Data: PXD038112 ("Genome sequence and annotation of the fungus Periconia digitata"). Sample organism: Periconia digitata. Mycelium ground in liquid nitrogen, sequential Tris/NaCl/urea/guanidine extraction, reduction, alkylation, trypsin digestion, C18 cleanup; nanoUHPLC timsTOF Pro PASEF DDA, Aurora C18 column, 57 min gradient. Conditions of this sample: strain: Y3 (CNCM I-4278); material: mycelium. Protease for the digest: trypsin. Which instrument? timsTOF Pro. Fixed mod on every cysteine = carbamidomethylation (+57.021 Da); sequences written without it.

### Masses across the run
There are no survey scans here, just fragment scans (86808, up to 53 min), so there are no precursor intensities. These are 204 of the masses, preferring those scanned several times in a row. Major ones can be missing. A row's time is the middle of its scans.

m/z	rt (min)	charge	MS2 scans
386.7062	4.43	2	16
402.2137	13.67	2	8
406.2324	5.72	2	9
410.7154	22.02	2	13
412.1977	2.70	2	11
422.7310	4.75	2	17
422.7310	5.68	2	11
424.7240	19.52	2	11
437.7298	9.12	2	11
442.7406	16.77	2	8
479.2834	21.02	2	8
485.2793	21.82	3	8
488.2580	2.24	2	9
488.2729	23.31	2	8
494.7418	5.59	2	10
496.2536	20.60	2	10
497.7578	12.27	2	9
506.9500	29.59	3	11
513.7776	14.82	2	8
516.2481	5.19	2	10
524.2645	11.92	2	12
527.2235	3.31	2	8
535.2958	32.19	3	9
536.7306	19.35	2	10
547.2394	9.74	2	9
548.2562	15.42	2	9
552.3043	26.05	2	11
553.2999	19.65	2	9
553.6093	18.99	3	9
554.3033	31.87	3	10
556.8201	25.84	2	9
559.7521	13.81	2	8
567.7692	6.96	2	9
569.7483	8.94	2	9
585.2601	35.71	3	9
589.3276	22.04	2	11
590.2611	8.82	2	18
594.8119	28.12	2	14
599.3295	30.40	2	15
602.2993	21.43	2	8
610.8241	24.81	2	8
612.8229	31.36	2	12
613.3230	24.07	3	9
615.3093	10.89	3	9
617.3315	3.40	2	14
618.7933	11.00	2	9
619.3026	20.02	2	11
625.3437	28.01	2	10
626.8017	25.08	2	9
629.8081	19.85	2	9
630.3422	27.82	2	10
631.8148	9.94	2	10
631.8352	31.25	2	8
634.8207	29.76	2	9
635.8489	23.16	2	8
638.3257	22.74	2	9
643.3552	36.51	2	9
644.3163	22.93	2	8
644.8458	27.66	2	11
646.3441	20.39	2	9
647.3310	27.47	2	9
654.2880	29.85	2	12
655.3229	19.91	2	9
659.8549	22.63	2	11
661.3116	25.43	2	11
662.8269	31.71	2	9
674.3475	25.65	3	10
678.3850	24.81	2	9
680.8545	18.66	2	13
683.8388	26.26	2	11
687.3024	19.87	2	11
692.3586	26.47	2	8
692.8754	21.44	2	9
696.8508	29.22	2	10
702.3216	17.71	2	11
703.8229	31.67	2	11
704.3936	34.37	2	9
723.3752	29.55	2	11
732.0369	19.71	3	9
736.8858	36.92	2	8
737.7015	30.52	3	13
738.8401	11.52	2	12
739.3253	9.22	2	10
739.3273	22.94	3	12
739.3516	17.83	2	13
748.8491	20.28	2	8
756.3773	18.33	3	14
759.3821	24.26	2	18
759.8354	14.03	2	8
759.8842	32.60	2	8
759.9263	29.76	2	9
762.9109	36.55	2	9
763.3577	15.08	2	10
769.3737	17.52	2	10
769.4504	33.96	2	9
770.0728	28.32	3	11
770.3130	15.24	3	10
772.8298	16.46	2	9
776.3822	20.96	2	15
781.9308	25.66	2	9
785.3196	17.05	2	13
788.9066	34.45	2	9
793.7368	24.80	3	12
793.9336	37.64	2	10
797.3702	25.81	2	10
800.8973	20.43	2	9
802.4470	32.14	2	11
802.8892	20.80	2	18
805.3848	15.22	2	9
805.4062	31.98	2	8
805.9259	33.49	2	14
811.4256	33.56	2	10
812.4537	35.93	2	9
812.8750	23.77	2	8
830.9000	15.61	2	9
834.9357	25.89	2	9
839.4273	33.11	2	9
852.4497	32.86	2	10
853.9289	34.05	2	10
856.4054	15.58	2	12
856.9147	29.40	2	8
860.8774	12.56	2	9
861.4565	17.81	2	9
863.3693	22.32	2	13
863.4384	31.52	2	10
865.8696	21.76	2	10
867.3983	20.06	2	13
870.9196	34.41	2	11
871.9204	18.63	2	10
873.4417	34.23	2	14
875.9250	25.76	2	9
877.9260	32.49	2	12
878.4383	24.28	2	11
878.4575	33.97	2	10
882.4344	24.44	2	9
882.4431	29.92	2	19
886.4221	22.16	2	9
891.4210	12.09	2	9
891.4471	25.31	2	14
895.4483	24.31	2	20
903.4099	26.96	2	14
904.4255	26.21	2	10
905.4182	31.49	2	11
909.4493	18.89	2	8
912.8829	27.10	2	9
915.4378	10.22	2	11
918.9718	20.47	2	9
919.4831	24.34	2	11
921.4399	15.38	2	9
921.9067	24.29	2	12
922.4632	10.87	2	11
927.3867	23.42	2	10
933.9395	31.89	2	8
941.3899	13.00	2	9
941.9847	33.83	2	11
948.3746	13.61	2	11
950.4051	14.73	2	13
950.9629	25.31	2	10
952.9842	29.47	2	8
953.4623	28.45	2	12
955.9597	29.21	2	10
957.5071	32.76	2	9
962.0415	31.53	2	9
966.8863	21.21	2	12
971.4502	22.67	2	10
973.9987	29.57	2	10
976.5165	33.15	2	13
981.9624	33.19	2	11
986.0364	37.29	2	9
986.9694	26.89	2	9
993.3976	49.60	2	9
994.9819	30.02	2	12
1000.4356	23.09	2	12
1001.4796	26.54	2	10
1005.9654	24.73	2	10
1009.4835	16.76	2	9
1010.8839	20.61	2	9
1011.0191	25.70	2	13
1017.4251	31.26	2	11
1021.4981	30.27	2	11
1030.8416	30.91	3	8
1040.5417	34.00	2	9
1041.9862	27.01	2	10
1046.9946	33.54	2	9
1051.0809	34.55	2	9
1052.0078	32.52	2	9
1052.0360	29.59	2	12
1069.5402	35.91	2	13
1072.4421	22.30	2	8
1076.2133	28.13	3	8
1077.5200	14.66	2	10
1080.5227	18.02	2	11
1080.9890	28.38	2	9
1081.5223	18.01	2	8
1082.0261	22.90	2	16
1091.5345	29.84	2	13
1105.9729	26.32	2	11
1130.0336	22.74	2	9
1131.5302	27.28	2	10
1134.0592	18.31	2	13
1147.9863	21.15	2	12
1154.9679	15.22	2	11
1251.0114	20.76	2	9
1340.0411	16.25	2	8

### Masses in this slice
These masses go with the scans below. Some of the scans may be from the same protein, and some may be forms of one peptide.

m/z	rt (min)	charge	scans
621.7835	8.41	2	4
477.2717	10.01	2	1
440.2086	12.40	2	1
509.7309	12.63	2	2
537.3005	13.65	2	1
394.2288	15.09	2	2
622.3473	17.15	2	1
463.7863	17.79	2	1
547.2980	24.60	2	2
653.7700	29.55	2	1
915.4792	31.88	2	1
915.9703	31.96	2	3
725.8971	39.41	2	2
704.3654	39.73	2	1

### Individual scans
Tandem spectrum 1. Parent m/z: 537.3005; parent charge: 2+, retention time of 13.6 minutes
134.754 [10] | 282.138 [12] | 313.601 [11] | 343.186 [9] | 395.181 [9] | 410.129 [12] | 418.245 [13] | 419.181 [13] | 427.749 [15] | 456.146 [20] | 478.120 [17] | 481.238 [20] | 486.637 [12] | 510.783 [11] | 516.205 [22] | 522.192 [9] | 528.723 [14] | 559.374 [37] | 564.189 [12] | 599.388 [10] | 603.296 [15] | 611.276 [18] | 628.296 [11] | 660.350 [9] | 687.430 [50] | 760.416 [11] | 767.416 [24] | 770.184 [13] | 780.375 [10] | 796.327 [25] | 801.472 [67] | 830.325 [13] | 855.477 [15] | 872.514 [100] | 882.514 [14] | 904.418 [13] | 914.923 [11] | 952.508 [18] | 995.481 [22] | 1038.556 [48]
Best match: SNANGALTVVK
Reliability: 98%
Also possible: none
Source protein: NAD(P)-binding domain-containing protein (PDIGIT_LOCUS2380, A0A9W4XI38)
Peak annotations:
134.754 [10] <?> | 282.138 [12] <?> | 313.601 [11] <?> | 343.186 [9] <?> | 395.181 [9] <?> | 410.129 [12] <?> | 418.245 [13] <?> | 419.181 [13] <?> | 427.749 [15] <y9-H2O²⁺> | 456.146 [20] <?> | 478.120 [17] <?> | 481.238 [20] <?> | 486.637 [12] <?> | 510.783 [11] <?> | 516.205 [22] <?> | 522.192 [9] <?> | 528.723 [14] <?> | 559.374 [37] <y5> | 564.189 [12] <?> | 599.388 [10] <?> | 603.296 [15] <?> | 611.276 [18] <b7-NH3> | 628.296 [11] <b7> | 660.350 [9] <?> | 687.430 [50] <y7> | 760.416 [11] <?> | 767.416 [24] <?> | 770.184 [13] <?> | 780.375 [10] <?> | 796.327 [25] <?> | 801.472 [67] <y8> | 830.325 [13] <?> | 855.477 [15] <y9-NH3> | 872.514 [100] <y9> | 882.514 [14] <?> | 904.418 [13] <?> | 914.923 [11] <?> | 952.508 [18] <?> | 995.481 [22] <?> | 1038.556 [48] <?>

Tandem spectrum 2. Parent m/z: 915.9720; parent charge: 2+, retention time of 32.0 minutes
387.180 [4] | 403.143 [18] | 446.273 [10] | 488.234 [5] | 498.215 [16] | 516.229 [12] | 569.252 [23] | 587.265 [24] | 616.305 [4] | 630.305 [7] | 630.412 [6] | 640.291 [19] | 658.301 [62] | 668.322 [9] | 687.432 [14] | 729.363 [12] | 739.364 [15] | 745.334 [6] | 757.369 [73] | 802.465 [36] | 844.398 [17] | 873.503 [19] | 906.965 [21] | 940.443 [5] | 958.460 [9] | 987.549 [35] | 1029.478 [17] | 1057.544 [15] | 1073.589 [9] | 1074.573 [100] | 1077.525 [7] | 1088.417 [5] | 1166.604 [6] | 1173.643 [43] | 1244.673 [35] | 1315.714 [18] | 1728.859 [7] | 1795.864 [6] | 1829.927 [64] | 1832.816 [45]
Best match: DEASLAAVSNAN(deam)GALTVVK
Reliability: 99%
Also possible: none
Source protein: NAD(P)-binding domain-containing protein (PDIGIT_LOCUS2380, A0A9W4XI38)
Peak annotations:
387.180 [4] <?> | 403.143 [18] <b4> | 446.273 [10] <?> | 488.234 [5] <a5> | 498.215 [16] <b5-H2O> | 516.229 [12] <b5> | 569.252 [23] <b6-H2O> | 587.265 [24] <b6> | 616.305 [4] <?> | 630.305 [7] <a7> | 630.412 [6] <y6> | 640.291 [19] <b7-H2O> | 658.301 [62] <b7> | 668.322 [9] <?> | 687.432 [14] <y7> | 729.363 [12] <?> | 739.364 [15] <b8-H2O> | 745.334 [6] <?> | 757.369 [73] <b8> | 802.465 [36] <y8> | 844.398 [17] <b9> | 873.503 [19] <y9> | 906.965 [21] <prec-H2O²⁺> | 940.443 [5] <b10-H2O> | 958.460 [9] <?> | 987.549 [35] <y10> | 1029.478 [17] <b11> | 1057.544 [15] <y11-NH3> | 1073.589 [9] <?> | 1074.573 [100] <y11> | 1077.525 [7] <?> | 1088.417 [5] <?> | 1166.604 [6] <?> | 1173.643 [43] <y12> | 1244.673 [35] <y13> | 1315.714 [18] <y14> | 1728.859 [7] <?> | 1795.864 [6] <?> | 1829.927 [64] <?> | 1832.816 [45] <?>

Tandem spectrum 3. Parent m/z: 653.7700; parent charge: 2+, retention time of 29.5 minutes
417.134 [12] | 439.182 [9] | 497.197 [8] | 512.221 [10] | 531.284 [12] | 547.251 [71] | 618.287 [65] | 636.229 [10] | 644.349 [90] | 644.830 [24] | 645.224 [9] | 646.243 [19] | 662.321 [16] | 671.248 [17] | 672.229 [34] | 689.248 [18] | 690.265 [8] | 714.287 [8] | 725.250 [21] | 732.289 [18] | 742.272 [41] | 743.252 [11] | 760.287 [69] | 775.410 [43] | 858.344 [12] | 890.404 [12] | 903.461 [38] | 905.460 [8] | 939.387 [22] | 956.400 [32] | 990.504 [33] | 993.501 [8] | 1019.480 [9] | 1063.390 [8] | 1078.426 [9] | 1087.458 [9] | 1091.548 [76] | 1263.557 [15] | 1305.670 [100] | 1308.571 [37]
Best match: DDWNGTAPVMSN
Reliability: 90%
Also possible: none
Source protein: NAD(P)-binding domain-containing protein (PDIGIT_LOCUS2380, A0A9W4XI38)
Peak annotations:
417.134 [12] <b3> | 439.182 [9] <?> | 497.197 [8] <?> | 512.221 [10] <?> | 531.284 [12] <?> | 547.251 [71] <y5> | 618.287 [65] <y6> | 636.229 [10] <?> | 644.349 [90] <?> | 644.830 [24] <?> | 645.224 [9] <?> | 646.243 [19] <?> | 662.321 [16] <?> | 671.248 [17] <b6-H2O> | 672.229 [34] <b6-NH3> | 689.248 [18] <b6> | 690.265 [8] <?> | 714.287 [8] <?> | 725.250 [21] <?> | 732.289 [18] <a7> | 742.272 [41] <b7-H2O> | 743.252 [11] <b7-NH3> | 760.287 [69] <b7> | 775.410 [43] <?> | 858.344 [12] <?> | 890.404 [12] <y9> | 903.461 [38] <?> | 905.460 [8] <?> | 939.387 [22] <b9-NH3> | 956.400 [32] <b9> | 990.504 [33] <?> | 993.501 [8] <?> | 1019.480 [9] <?> | 1063.390 [8] <?> | 1078.426 [9] <?> | 1087.458 [9] <b10> | 1091.548 [76] <?> | 1263.557 [15] <?> | 1305.670 [100] <?> | 1308.571 [37] <?>

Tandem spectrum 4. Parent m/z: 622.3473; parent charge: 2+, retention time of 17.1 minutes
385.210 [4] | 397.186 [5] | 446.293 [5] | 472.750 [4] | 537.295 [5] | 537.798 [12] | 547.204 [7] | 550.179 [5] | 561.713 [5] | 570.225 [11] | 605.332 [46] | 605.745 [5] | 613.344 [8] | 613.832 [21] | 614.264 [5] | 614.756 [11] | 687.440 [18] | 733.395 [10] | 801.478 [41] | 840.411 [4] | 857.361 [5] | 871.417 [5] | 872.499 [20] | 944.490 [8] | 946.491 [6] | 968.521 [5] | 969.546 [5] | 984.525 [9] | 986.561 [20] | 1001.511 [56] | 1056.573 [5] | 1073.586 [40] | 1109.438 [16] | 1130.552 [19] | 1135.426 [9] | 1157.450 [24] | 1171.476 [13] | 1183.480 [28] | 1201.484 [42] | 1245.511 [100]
Compared with scan 1, the neutral mass is about 170.09 Da heavier. Shared peaks include scan 1's y7, y8 and y9.
Best match: AVSNANGALTVVK
Reliability: 90%
Also possible: none
Source protein: NAD(P)-binding domain-containing protein (PDIGIT_LOCUS2380, A0A9W4XI38)
Peak annotations:
385.210 [4] <?> | 397.186 [5] <?> | 446.293 [5] <y4> | 472.750 [4] <?> | 537.295 [5] <y11²⁺> | 537.798 [12] <?> | 547.204 [7] <?> | 550.179 [5] <?> | 561.713 [5] <?> | 570.225 [11] <?> | 605.332 [46] <?> | 605.745 [5] <?> | 613.344 [8] <prec-H2O²⁺> | 613.832 [21] <prec-NH3²⁺> | 614.264 [5] <?> | 614.756 [11] <?> | 687.440 [18] <y7> | 733.395 [10] <?> | 801.478 [41] <y8> | 840.411 [4] <?> | 857.361 [5] <?> | 871.417 [5] <?> | 872.499 [20] <y9> | 944.490 [8] <?> | 946.491 [6] <?> | 968.521 [5] <?> | 969.546 [5] <y10-NH3> | 984.525 [9] <?> | 986.561 [20] <y10> | 1001.511 [56] <?> | 1056.573 [5] <y11-NH3> | 1073.586 [40] <y11> | 1109.438 [16] <?> | 1130.552 [19] <?> | 1135.426 [9] <?> | 1157.450 [24] <?> | 1171.476 [13] <?> | 1183.480 [28] <?> | 1201.484 [42] <?> | 1245.511 [100] <?>

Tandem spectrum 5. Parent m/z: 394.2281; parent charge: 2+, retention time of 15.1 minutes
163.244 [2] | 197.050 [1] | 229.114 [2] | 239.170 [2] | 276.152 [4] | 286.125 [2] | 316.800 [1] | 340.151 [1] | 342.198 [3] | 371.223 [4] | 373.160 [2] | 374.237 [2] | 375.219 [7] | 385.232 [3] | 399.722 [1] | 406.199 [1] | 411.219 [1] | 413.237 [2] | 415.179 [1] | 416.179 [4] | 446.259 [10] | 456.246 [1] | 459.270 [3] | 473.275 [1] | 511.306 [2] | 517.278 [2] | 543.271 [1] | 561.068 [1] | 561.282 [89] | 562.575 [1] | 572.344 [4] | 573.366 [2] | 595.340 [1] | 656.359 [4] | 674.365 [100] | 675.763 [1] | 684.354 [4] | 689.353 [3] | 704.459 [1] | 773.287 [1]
Best match: LLDAVEK
Reliability: 98%
Also possible: none
Source protein: NAD(P)-binding domain-containing protein (PDIGIT_LOCUS2380, A0A9W4XI38)
Peak annotations:
163.244 [2] <?> | 197.050 [1] <?> | 229.114 [2] <LD internal> | 239.170 [2] <?> | 276.152 [4] <y2> | 286.125 [2] <?> | 316.800 [1] <?> | 340.151 [1] <?> | 342.198 [3] <b3> | 371.223 [4] <?> | 373.160 [2] <?> | 374.237 [2] <?> | 375.219 [7] <y3> | 385.232 [3] <?> | 399.722 [1] <?> | 406.199 [1] <?> | 411.219 [1] <?> | 413.237 [2] <b4> | 415.179 [1] <DAVE internal> | 416.179 [4] <?> | 446.259 [10] <y4> | 456.246 [1] <?> | 459.270 [3] <?> | 473.275 [1] <?> | 511.306 [2] <?> | 517.278 [2] <?> | 543.271 [1] <y5-H2O> | 561.068 [1] <?> | 561.282 [89] <y5> | 562.575 [1] <?> | 572.344 [4] <?> | 573.366 [2] <?> | 595.340 [1] <?> | 656.359 [4] <y6-H2O> | 674.365 [100] <y6> | 675.763 [1] <?> | 684.354 [4] <?> | 689.353 [3] <?> | 704.459 [1] <?> | 773.287 [1] <?>

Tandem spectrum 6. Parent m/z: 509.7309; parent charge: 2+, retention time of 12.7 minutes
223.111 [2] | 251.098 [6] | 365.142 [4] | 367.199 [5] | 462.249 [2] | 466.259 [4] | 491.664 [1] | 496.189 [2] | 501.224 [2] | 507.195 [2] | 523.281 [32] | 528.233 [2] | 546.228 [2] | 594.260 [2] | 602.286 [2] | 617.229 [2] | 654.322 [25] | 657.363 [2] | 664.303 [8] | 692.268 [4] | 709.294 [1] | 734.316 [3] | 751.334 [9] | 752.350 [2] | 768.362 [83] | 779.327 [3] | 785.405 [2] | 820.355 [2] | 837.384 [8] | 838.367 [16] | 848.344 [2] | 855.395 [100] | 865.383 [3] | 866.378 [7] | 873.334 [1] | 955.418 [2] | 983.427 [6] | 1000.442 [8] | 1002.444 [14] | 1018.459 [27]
Best match: YSNMGVGYK
Reliability: 99%
Also possible: none
Source protein: NAD(P)-binding domain-containing protein (PDIGIT_LOCUS2380, A0A9W4XI38)
Peak annotations:
223.111 [2] <a2> | 251.098 [6] <b2> | 365.142 [4] <b3> | 367.199 [5] <y3> | 462.249 [2] <?> | 466.259 [4] <y4> | 491.664 [1] <?> | 496.189 [2] <b4> | 501.224 [2] <prec-NH3²⁺> | 507.195 [2] <?> | 523.281 [32] <y5> | 528.233 [2] <?> | 546.228 [2] <?> | 594.260 [2] <?> | 602.286 [2] <?> | 617.229 [2] <?> | 654.322 [25] <y6> | 657.363 [2] <?> | 664.303 [8] <?> | 692.268 [4] <b7-NH3> | 709.294 [1] <b7> | 734.316 [3] <?> | 751.334 [9] <y7-NH3> | 752.350 [2] <?> | 768.362 [83] <y7> | 779.327 [3] <?> | 785.405 [2] <?> | 820.355 [2] <?> | 837.384 [8] <y8-H2O> | 838.367 [16] <y8-NH3> | 848.344 [2] <?> | 855.395 [100] <y8> | 865.383 [3] <?> | 866.378 [7] <?> | 873.334 [1] <?> | 955.418 [2] <?> | 983.427 [6] <?> | 1000.442 [8] <?> | 1002.444 [14] <?> | 1018.459 [27] <prec>

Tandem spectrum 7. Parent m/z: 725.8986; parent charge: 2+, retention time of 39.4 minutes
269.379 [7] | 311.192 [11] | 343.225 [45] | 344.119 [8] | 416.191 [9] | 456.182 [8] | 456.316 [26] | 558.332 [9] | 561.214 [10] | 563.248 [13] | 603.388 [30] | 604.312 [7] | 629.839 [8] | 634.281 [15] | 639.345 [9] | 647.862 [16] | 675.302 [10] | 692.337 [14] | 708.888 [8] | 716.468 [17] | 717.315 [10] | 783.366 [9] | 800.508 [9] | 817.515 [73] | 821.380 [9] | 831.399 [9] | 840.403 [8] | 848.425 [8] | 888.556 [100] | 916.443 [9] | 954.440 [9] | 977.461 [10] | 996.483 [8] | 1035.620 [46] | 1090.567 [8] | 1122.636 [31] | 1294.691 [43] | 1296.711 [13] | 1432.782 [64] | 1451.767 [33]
Best match: GVGDSFATLFLPVK
Reliability: 99%
Also possible: none
Source protein: NAD(P)-binding domain-containing protein (PDIGIT_LOCUS2380, A0A9W4XI38)
Peak annotations:
269.379 [7] <?> | 311.192 [11] <?> | 343.225 [45] <?> | 344.119 [8] <?> | 416.191 [9] <?> | 456.182 [8] <?> | 456.316 [26] <y4> | 558.332 [9] <?> | 561.214 [10] <?> | 563.248 [13] <b6> | 603.388 [30] <y5> | 604.312 [7] <?> | 629.839 [8] <?> | 634.281 [15] <b7> | 639.345 [9] <y12-NH3²⁺> | 647.862 [16] <y12²⁺> | 675.302 [10] <?> | 692.337 [14] <?> | 708.888 [8] <?> | 716.468 [17] <y6> | 717.315 [10] <b8-H2O> | 783.366 [9] <?> | 800.508 [9] <?> | 817.515 [73] <y7> | 821.380 [9] <?> | 831.399 [9] <?> | 840.403 [8] <?> | 848.425 [8] <b9> | 888.556 [100] <y8> | 916.443 [9] <?> | 954.440 [9] <?> | 977.461 [10] <b10-H2O> | 996.483 [8] <?> | 1035.620 [46] <y9> | 1090.567 [8] <b11-H2O> | 1122.636 [31] <y10> | 1294.691 [43] <y12> | 1296.711 [13] <?> | 1432.782 [64] <?> | 1451.767 [33] <?>

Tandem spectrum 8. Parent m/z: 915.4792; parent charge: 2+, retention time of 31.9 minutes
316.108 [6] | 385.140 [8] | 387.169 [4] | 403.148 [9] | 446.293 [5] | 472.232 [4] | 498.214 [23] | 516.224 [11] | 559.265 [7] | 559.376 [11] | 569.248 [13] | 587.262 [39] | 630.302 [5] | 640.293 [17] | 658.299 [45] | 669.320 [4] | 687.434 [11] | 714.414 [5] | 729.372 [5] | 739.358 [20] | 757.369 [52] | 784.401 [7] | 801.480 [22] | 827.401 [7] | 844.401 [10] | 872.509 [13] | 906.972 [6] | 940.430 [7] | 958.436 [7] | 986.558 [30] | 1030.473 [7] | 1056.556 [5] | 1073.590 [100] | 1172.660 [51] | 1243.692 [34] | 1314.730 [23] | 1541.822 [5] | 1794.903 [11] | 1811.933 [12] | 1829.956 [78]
Against scan 2, this peptide measures about 0.99 Da lighter. Recurring here: scan 2's b4, b5, b6, b7, b8, b9 and y7. Shifted by that mass: that scan's y8 to 801.480, y9 to 872.509, y10 to 986.558, y11 to 1073.590, y12 to 1172.660.
Best match: DEASLAAVSNANGALTVVK
Reliability: 99%
Also possible: none
Source protein: NAD(P)-binding domain-containing protein (PDIGIT_LOCUS2380, A0A9W4XI38)
Peak annotations:
316.108 [6] <b3> | 385.140 [8] <b4-H2O> | 387.169 [4] <?> | 403.148 [9] <b4> | 446.293 [5] <y4> | 472.232 [4] <?> | 498.214 [23] <b5-H2O> | 516.224 [11] <b5> | 559.265 [7] <a6> | 559.376 [11] <y5> | 569.248 [13] <b6-H2O> | 587.262 [39] <b6> | 630.302 [5] <a7> | 640.293 [17] <b7-H2O> | 658.299 [45] <b7> | 669.320 [4] <?> | 687.434 [11] <y7> | 714.414 [5] <y15²⁺> | 729.372 [5] <a8> | 739.358 [20] <b8-H2O> | 757.369 [52] <b8> | 784.401 [7] <?> | 801.480 [22] <y8> | 827.401 [7] <?> | 844.401 [10] <b9> | 872.509 [13] <y9> | 906.972 [6] <prec-NH3²⁺> | 940.430 [7] <b10-H2O> | 958.436 [7] <b10> | 986.558 [30] <y10> | 1030.473 [7] <?> | 1056.556 [5] <y11-NH3> | 1073.590 [100] <y11> | 1172.660 [51] <y12> | 1243.692 [34] <y13> | 1314.730 [23] <y14> | 1541.822 [5] <?> | 1794.903 [11] <?> | 1811.933 [12] <?> | 1829.956 [78] <prec>

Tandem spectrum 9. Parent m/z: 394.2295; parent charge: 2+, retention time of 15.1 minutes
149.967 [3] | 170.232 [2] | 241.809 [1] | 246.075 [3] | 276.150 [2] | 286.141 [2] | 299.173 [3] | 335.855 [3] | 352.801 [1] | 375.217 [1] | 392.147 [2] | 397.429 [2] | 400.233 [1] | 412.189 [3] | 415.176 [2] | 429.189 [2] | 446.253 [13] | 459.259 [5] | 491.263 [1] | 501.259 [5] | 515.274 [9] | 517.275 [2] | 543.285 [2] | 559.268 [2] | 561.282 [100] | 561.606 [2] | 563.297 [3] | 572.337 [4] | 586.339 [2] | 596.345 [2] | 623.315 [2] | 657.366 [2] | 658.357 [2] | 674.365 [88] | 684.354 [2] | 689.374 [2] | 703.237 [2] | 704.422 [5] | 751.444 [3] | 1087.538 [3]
Same precursor as scan 5 and at about the same time. Shared peaks include scan 5's y2, y3, y4, y5 and y6.
Best match: LLDAVEK
Reliability: 98%
Also possible: none
Source protein: NAD(P)-binding domain-containing protein (PDIGIT_LOCUS2380, A0A9W4XI38)
Peak annotations:
149.967 [3] <?> | 170.232 [2] <?> | 241.809 [1] <?> | 246.075 [3] <?> | 276.150 [2] <y2> | 286.141 [2] <?> | 299.173 [3] <?> | 335.855 [3] <?> | 352.801 [1] <?> | 375.217 [1] <y3> | 392.147 [2] <?> | 397.429 [2] <?> | 400.233 [1] <?> | 412.189 [3] <?> | 415.176 [2] <DAVE internal> | 429.189 [2] <?> | 446.253 [13] <y4> | 459.259 [5] <?> | 491.263 [1] <?> | 501.259 [5] <?> | 515.274 [9] <?> | 517.275 [2] <?> | 543.285 [2] <?> | 559.268 [2] <?> | 561.282 [100] <y5> | 561.606 [2] <?> | 563.297 [3] <?> | 572.337 [4] <?> | 586.339 [2] <?> | 596.345 [2] <?> | 623.315 [2] <?> | 657.366 [2] <?> | 658.357 [2] <?> | 674.365 [88] <y6> | 684.354 [2] <?> | 689.374 [2] <?> | 703.237 [2] <?> | 704.422 [5] <?> | 751.444 [3] <?> | 1087.538 [3] <?>

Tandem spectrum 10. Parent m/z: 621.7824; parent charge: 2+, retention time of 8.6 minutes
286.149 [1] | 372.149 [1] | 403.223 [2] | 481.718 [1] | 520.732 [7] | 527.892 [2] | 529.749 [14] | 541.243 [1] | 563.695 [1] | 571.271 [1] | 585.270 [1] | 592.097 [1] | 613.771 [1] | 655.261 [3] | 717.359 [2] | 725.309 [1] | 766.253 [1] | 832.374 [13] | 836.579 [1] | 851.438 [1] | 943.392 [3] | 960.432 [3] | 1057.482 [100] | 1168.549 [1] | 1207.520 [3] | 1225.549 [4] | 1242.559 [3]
Best match: GQPQDQADVER
Reliability: 99%
Also possible: none
Source protein: NAD(P)-binding domain-containing protein (PDIGIT_LOCUS2380, A0A9W4XI38)
Peak annotations:
286.149 [1] <y2-H2O> | 372.149 [1] <QDQ internal> | 403.223 [2] <y3> | 481.718 [1] <?> | 520.732 [7] <y9-NH3²⁺> | 527.892 [2] <?> | 529.749 [14] <?> | 541.243 [1] <?> | 563.695 [1] <?> | 571.271 [1] <y5-H2O> | 585.270 [1] <?> | 592.097 [1] <?> | 613.771 [1] <?> | 655.261 [3] <PQDQAD internal> | 717.359 [2] <y6> | 725.309 [1] <b7> | 766.253 [1] <?> | 832.374 [13] <y7> | 836.579 [1] <?> | 851.438 [1] <?> | 943.392 [3] <y8-NH3> | 960.432 [3] <y8> | 1057.482 [100] <y9> | 1168.549 [1] <?> | 1207.520 [3] <?> | 1225.549 [4] <?> | 1242.559 [3] <prec>

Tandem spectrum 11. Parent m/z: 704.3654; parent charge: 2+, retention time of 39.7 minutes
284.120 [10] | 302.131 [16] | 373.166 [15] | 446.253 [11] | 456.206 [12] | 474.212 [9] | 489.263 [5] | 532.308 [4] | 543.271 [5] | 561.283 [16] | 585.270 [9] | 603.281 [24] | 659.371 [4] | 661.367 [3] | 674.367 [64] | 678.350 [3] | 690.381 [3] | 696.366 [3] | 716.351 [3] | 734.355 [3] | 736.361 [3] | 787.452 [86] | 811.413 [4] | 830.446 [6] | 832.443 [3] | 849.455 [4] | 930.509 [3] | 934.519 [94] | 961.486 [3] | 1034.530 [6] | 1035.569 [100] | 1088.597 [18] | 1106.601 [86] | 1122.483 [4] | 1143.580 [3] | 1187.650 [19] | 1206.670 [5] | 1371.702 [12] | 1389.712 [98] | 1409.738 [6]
Compared with scan 9, the neutral mass is about 620.27 Da heavier. Shared peaks include scan 9's y4, y5 and y6.
Best match: DSVATFLLDAVEK
Reliability: 99%
Also possible: none
Source protein: NAD(P)-binding domain-containing protein (PDIGIT_LOCUS2380, A0A9W4XI38)
Peak annotations:
284.120 [10] <b3-H2O> | 302.131 [16] <b3> | 373.166 [15] <b4> | 446.253 [11] <y4> | 456.206 [12] <b5-H2O> | 474.212 [9] <b5> | 489.263 [5] <FLLD internal> | 532.308 [4] <?> | 543.271 [5] <y5-H2O> | 561.283 [16] <y5> | 585.270 [9] <?> | 603.281 [24] <b6-H2O> | 659.371 [4] <?> | 661.367 [3] <?> | 674.367 [64] <y6> | 678.350 [3] <?> | 690.381 [3] <?> | 696.366 [3] <?> | 716.351 [3] <b7-H2O> | 734.355 [3] <b7> | 736.361 [3] <?> | 787.452 [86] <y7> | 811.413 [4] <?> | 830.446 [6] <?> | 832.443 [3] <?> | 849.455 [4] <?> | 930.509 [3] <?> | 934.519 [94] <y8> | 961.486 [3] <?> | 1034.530 [6] <?> | 1035.569 [100] <y9> | 1088.597 [18] <y10-H2O> | 1106.601 [86] <y10> | 1122.483 [4] <?> | 1143.580 [3] <?> | 1187.650 [19] <y11-H2O> | 1206.670 [5] <?> | 1371.702 [12] <?> | 1389.712 [98] <?> | 1409.738 [6] <?>

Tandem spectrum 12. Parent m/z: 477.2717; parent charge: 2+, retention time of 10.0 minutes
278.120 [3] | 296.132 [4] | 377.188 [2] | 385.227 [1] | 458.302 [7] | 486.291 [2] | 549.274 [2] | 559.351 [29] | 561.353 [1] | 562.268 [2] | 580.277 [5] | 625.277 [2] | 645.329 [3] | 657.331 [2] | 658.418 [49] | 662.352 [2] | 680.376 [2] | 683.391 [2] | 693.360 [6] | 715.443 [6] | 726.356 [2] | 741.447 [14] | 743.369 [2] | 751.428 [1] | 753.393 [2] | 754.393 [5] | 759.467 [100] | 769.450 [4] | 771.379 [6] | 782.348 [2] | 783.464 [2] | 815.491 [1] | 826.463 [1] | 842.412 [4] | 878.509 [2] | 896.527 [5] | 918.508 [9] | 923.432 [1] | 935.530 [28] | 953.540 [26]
Best match: GHTVTALVR
Reliability: 99%
Also possible: none
Source protein: NAD(P)-binding domain-containing protein (PDIGIT_LOCUS2380, A0A9W4XI38)
Peak annotations:
278.120 [3] <b3-H2O> | 296.132 [4] <b3> | 377.188 [2] <b4-H2O> | 385.227 [1] <?> | 458.302 [7] <y4> | 486.291 [2] <?> | 549.274 [2] <b6-H2O> | 559.351 [29] <y5> | 561.353 [1] <?> | 562.268 [2] <?> | 580.277 [5] <?> | 625.277 [2] <?> | 645.329 [3] <?> | 657.331 [2] <?> | 658.418 [49] <y6> | 662.352 [2] <b7-H2O> | 680.376 [2] <b7> | 683.391 [2] <?> | 693.360 [6] <?> | 715.443 [6] <?> | 726.356 [2] <?> | 741.447 [14] <y7-H2O> | 743.369 [2] <?> | 751.428 [1] <?> | 753.393 [2] <?> | 754.393 [5] <?> | 759.467 [100] <y7> | 769.450 [4] <?> | 771.379 [6] <?> | 782.348 [2] <?> | 783.464 [2] <?> | 815.491 [1] <?> | 826.463 [1] <?> | 842.412 [4] <?> | 878.509 [2] <y8-H2O> | 896.527 [5] <y8> | 918.508 [9] <?> | 923.432 [1] <?> | 935.530 [28] <?> | 953.540 [26] <prec>

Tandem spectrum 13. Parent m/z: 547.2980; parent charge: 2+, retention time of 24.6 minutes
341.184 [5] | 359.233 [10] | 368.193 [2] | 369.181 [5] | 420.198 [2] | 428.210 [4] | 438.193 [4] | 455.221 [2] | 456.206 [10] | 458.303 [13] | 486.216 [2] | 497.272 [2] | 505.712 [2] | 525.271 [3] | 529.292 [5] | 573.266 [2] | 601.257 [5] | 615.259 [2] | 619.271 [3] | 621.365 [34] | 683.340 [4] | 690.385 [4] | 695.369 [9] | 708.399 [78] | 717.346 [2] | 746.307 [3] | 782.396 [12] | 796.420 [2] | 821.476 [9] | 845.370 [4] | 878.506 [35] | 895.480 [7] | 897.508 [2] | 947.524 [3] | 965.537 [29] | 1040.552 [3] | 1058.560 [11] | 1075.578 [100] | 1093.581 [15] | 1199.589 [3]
Best match: QSGLSYVLAR
Reliability: 99%
Also possible: none
Source protein: NAD(P)-binding domain-containing protein (PDIGIT_LOCUS2380, A0A9W4XI38)
Peak annotations:
341.184 [5] <?> | 359.233 [10] <y3> | 368.193 [2] <b4-H2O> | 369.181 [5] <b4-NH3> | 420.198 [2] <?> | 428.210 [4] <?> | 438.193 [4] <?> | 455.221 [2] <b5-H2O> | 456.206 [10] <b5-NH3> | 458.303 [13] <y4> | 486.216 [2] <?> | 497.272 [2] <?> | 505.712 [2] <?> | 525.271 [3] <?> | 529.292 [5] <?> | 573.266 [2] <?> | 601.257 [5] <?> | 615.259 [2] <?> | 619.271 [3] <b6-NH3> | 621.365 [34] <y5> | 683.340 [4] <?> | 690.385 [4] <y6-H2O> | 695.369 [9] <?> | 708.399 [78] <y6> | 717.346 [2] <b7-H2O> | 746.307 [3] <?> | 782.396 [12] <?> | 796.420 [2] <?> | 821.476 [9] <y7> | 845.370 [4] <?> | 878.506 [35] <y8> | 895.480 [7] <?> | 897.508 [2] <?> | 947.524 [3] <y9-H2O> | 965.537 [29] <y9> | 1040.552 [3] <?> | 1058.560 [11] <?> | 1075.578 [100] <?> | 1093.581 [15] <prec> | 1199.589 [3] <?>

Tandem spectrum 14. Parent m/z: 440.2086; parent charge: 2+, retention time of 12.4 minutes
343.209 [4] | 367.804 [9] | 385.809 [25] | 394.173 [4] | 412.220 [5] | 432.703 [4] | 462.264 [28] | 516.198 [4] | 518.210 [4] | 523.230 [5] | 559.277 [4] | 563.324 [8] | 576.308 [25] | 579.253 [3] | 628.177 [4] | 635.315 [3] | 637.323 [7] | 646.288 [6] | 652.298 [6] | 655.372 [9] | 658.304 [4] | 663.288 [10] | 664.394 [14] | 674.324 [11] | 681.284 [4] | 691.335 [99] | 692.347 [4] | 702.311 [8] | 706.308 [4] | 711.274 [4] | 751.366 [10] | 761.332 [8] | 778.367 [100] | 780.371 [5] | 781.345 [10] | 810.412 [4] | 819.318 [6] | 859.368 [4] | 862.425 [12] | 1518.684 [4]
Best match: TSDNPFAK
Reliability: 99%
Also possible: none
Source protein: NAD(P)-binding domain-containing protein (PDIGIT_LOCUS2380, A0A9W4XI38)
Peak annotations:
343.209 [4] <?> | 367.804 [9] <?> | 385.809 [25] <?> | 394.173 [4] <?> | 412.220 [5] <?> | 432.703 [4] <?> | 462.264 [28] <y4> | 516.198 [4] <?> | 518.210 [4] <?> | 523.230 [5] <?> | 559.277 [4] <y5-NH3> | 563.324 [8] <?> | 576.308 [25] <y5> | 579.253 [3] <?> | 628.177 [4] <?> | 635.315 [3] <?> | 637.323 [7] <?> | 646.288 [6] <?> | 652.298 [6] <?> | 655.372 [9] <?> | 658.304 [4] <?> | 663.288 [10] <?> | 664.394 [14] <?> | 674.324 [11] <y6-NH3> | 681.284 [4] <?> | 691.335 [99] <y6> | 692.347 [4] <?> | 702.311 [8] <?> | 706.308 [4] <?> | 711.274 [4] <?> | 751.366 [10] <?> | 761.332 [8] <y7-NH3> | 778.367 [100] <y7> | 780.371 [5] <?> | 781.345 [10] <?> | 810.412 [4] <?> | 819.318 [6] <?> | 859.368 [4] <?> | 862.425 [12] <?> | 1518.684 [4] <?>

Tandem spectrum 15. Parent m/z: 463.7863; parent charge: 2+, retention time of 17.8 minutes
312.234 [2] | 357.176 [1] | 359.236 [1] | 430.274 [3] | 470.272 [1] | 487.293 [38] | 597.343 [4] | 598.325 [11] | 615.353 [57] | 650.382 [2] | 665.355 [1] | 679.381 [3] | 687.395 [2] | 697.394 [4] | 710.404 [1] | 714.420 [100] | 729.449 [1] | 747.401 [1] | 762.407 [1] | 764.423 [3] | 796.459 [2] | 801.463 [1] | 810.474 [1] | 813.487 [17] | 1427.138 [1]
Best match: LVVQGALAR
Reliability: 99%
Also possible: none
Source protein: NAD(P)-binding domain-containing protein (PDIGIT_LOCUS2380, A0A9W4XI38)
Peak annotations:
312.234 [2] <?> | 357.176 [1] <?> | 359.236 [1] <y3> | 430.274 [3] <y4> | 470.272 [1] <y5-NH3> | 487.293 [38] <y5> | 597.343 [4] <?> | 598.325 [11] <y6-NH3> | 615.353 [57] <y6> | 650.382 [2] <?> | 665.355 [1] <?> | 679.381 [3] <?> | 687.395 [2] <?> | 697.394 [4] <y7-NH3> | 710.404 [1] <?> | 714.420 [100] <y7> | 729.449 [1] <?> | 747.401 [1] <?> | 762.407 [1] <?> | 764.423 [3] <?> | 796.459 [2] <y8-NH3> | 801.463 [1] <?> | 810.474 [1] <?> | 813.487 [17] <y8> | 1427.138 [1] <?>

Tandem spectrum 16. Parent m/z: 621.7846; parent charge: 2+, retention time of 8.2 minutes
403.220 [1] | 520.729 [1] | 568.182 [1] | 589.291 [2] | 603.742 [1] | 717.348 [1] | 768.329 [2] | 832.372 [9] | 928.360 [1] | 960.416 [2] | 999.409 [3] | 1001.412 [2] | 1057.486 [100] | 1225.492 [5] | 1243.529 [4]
The same precursor as scan 10 and at about the same time. Recurring here: that scan's y6, y7 and y9.
Best match: GQPQDQADVER
Reliability: 90%
Also possible: none
Source protein: NAD(P)-binding domain-containing protein (PDIGIT_LOCUS2380, A0A9W4XI38)
Peak annotations:
403.220 [1] <?> | 520.729 [1] <y9-NH3²⁺> | 568.182 [1] <?> | 589.291 [2] <y5> | 603.742 [1] <?> | 717.348 [1] <y6> | 768.329 [2] <?> | 832.372 [9] <y7> | 928.360 [1] <?> | 960.416 [2] <?> | 999.409 [3] <?> | 1001.412 [2] <?> | 1057.486 [100] <y9> | 1225.492 [5] <?> | 1243.529 [4] <?>

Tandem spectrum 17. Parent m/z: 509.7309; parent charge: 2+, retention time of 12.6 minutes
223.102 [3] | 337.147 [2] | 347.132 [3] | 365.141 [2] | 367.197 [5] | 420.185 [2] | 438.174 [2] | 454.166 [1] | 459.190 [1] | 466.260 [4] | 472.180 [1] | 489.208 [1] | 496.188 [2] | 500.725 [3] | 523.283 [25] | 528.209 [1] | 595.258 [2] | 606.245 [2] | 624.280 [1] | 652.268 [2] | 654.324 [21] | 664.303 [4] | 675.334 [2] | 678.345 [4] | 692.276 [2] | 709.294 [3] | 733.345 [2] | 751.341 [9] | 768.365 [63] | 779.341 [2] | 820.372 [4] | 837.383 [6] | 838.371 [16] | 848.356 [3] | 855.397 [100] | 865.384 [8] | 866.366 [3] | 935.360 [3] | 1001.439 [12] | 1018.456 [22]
Same precursor as scan 6 and at about the same time. Shared peaks include that scan's b4, b7, y3, y4, y5, y6, y7 and y8.
Best match: YSNMGVGYK
Reliability: 99%
Also possible: none
Source protein: NAD(P)-binding domain-containing protein (PDIGIT_LOCUS2380, A0A9W4XI38)
Peak annotations:
223.102 [3] <a2> | 337.147 [2] <a3> | 347.132 [3] <b3-H2O> | 365.141 [2] <b3> | 367.197 [5] <y3> | 420.185 [2] <?> | 438.174 [2] <?> | 454.166 [1] <?> | 459.190 [1] <?> | 466.260 [4] <y4> | 472.180 [1] <?> | 489.208 [1] <?> | 496.188 [2] <b4> | 500.725 [3] <prec-H2O²⁺> | 523.283 [25] <y5> | 528.209 [1] <?> | 595.258 [2] <?> | 606.245 [2] <?> | 624.280 [1] <a6> | 652.268 [2] <b6> | 654.324 [21] <y6> | 664.303 [4] <?> | 675.334 [2] <?> | 678.345 [4] <?> | 692.276 [2] <b7-NH3> | 709.294 [3] <b7> | 733.345 [2] <?> | 751.341 [9] <y7-NH3> | 768.365 [63] <y7> | 779.341 [2] <?> | 820.372 [4] <?> | 837.383 [6] <y8-H2O> | 838.371 [16] <y8-NH3> | 848.356 [3] <?> | 855.397 [100] <y8> | 865.384 [8] <?> | 866.366 [3] <?> | 935.360 [3] <?> | 1001.439 [12] <?> | 1018.456 [22] <prec>

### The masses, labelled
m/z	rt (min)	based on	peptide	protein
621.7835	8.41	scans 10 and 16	GQPQDQADVER	NAD(P)-binding domain-containing protein (A0A9W4XI38)
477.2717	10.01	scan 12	GHTVTALVR	NAD(P)-binding domain-containing protein (A0A9W4XI38)
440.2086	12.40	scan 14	TSDNPFAK	NAD(P)-binding domain-containing protein (A0A9W4XI38)
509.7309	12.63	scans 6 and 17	YSNMGVGYK	NAD(P)-binding domain-containing protein (A0A9W4XI38)
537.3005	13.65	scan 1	SNANGALTVVK	NAD(P)-binding domain-containing protein (A0A9W4XI38)
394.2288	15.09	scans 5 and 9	LLDAVEK	NAD(P)-binding domain-containing protein (A0A9W4XI38)
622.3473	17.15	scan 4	AVSNANGALTVVK	NAD(P)-binding domain-containing protein (A0A9W4XI38)
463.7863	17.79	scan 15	LVVQGALAR	NAD(P)-binding domain-containing protein (A0A9W4XI38)
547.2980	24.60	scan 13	QSGLSYVLAR	NAD(P)-binding domain-containing protein (A0A9W4XI38)
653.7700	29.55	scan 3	DDWNGTAPVMSN	NAD(P)-binding domain-containing protein (A0A9W4XI38)
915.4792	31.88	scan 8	DEASLAAVSNANGALTVVK	NAD(P)-binding domain-containing protein (A0A9W4XI38)
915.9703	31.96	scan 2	DEASLAAVSNAN(deam)GALTVVK	NAD(P)-binding domain-containing protein (A0A9W4XI38)
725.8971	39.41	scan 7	GVGDSFATLFLPVK	NAD(P)-binding domain-containing protein (A0A9W4XI38)
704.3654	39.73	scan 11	DSVATFLLDAVEK	NAD(P)-binding domain-containing protein (A0A9W4XI38)

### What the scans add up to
- Scans 1, 2, 3, 4, 5, 6, 7, 8, 9, 10, 11, 12, 13, 14, 15, 16 and 17: 13 peptides of NAD(P)-binding domain-containing protein (PDIGIT_LOCUS2380, A0A9W4XI38). These scans cover residues 46-93, 115-122, 156-169, 174-182, 193-202 and 233-257 of its 257 residues.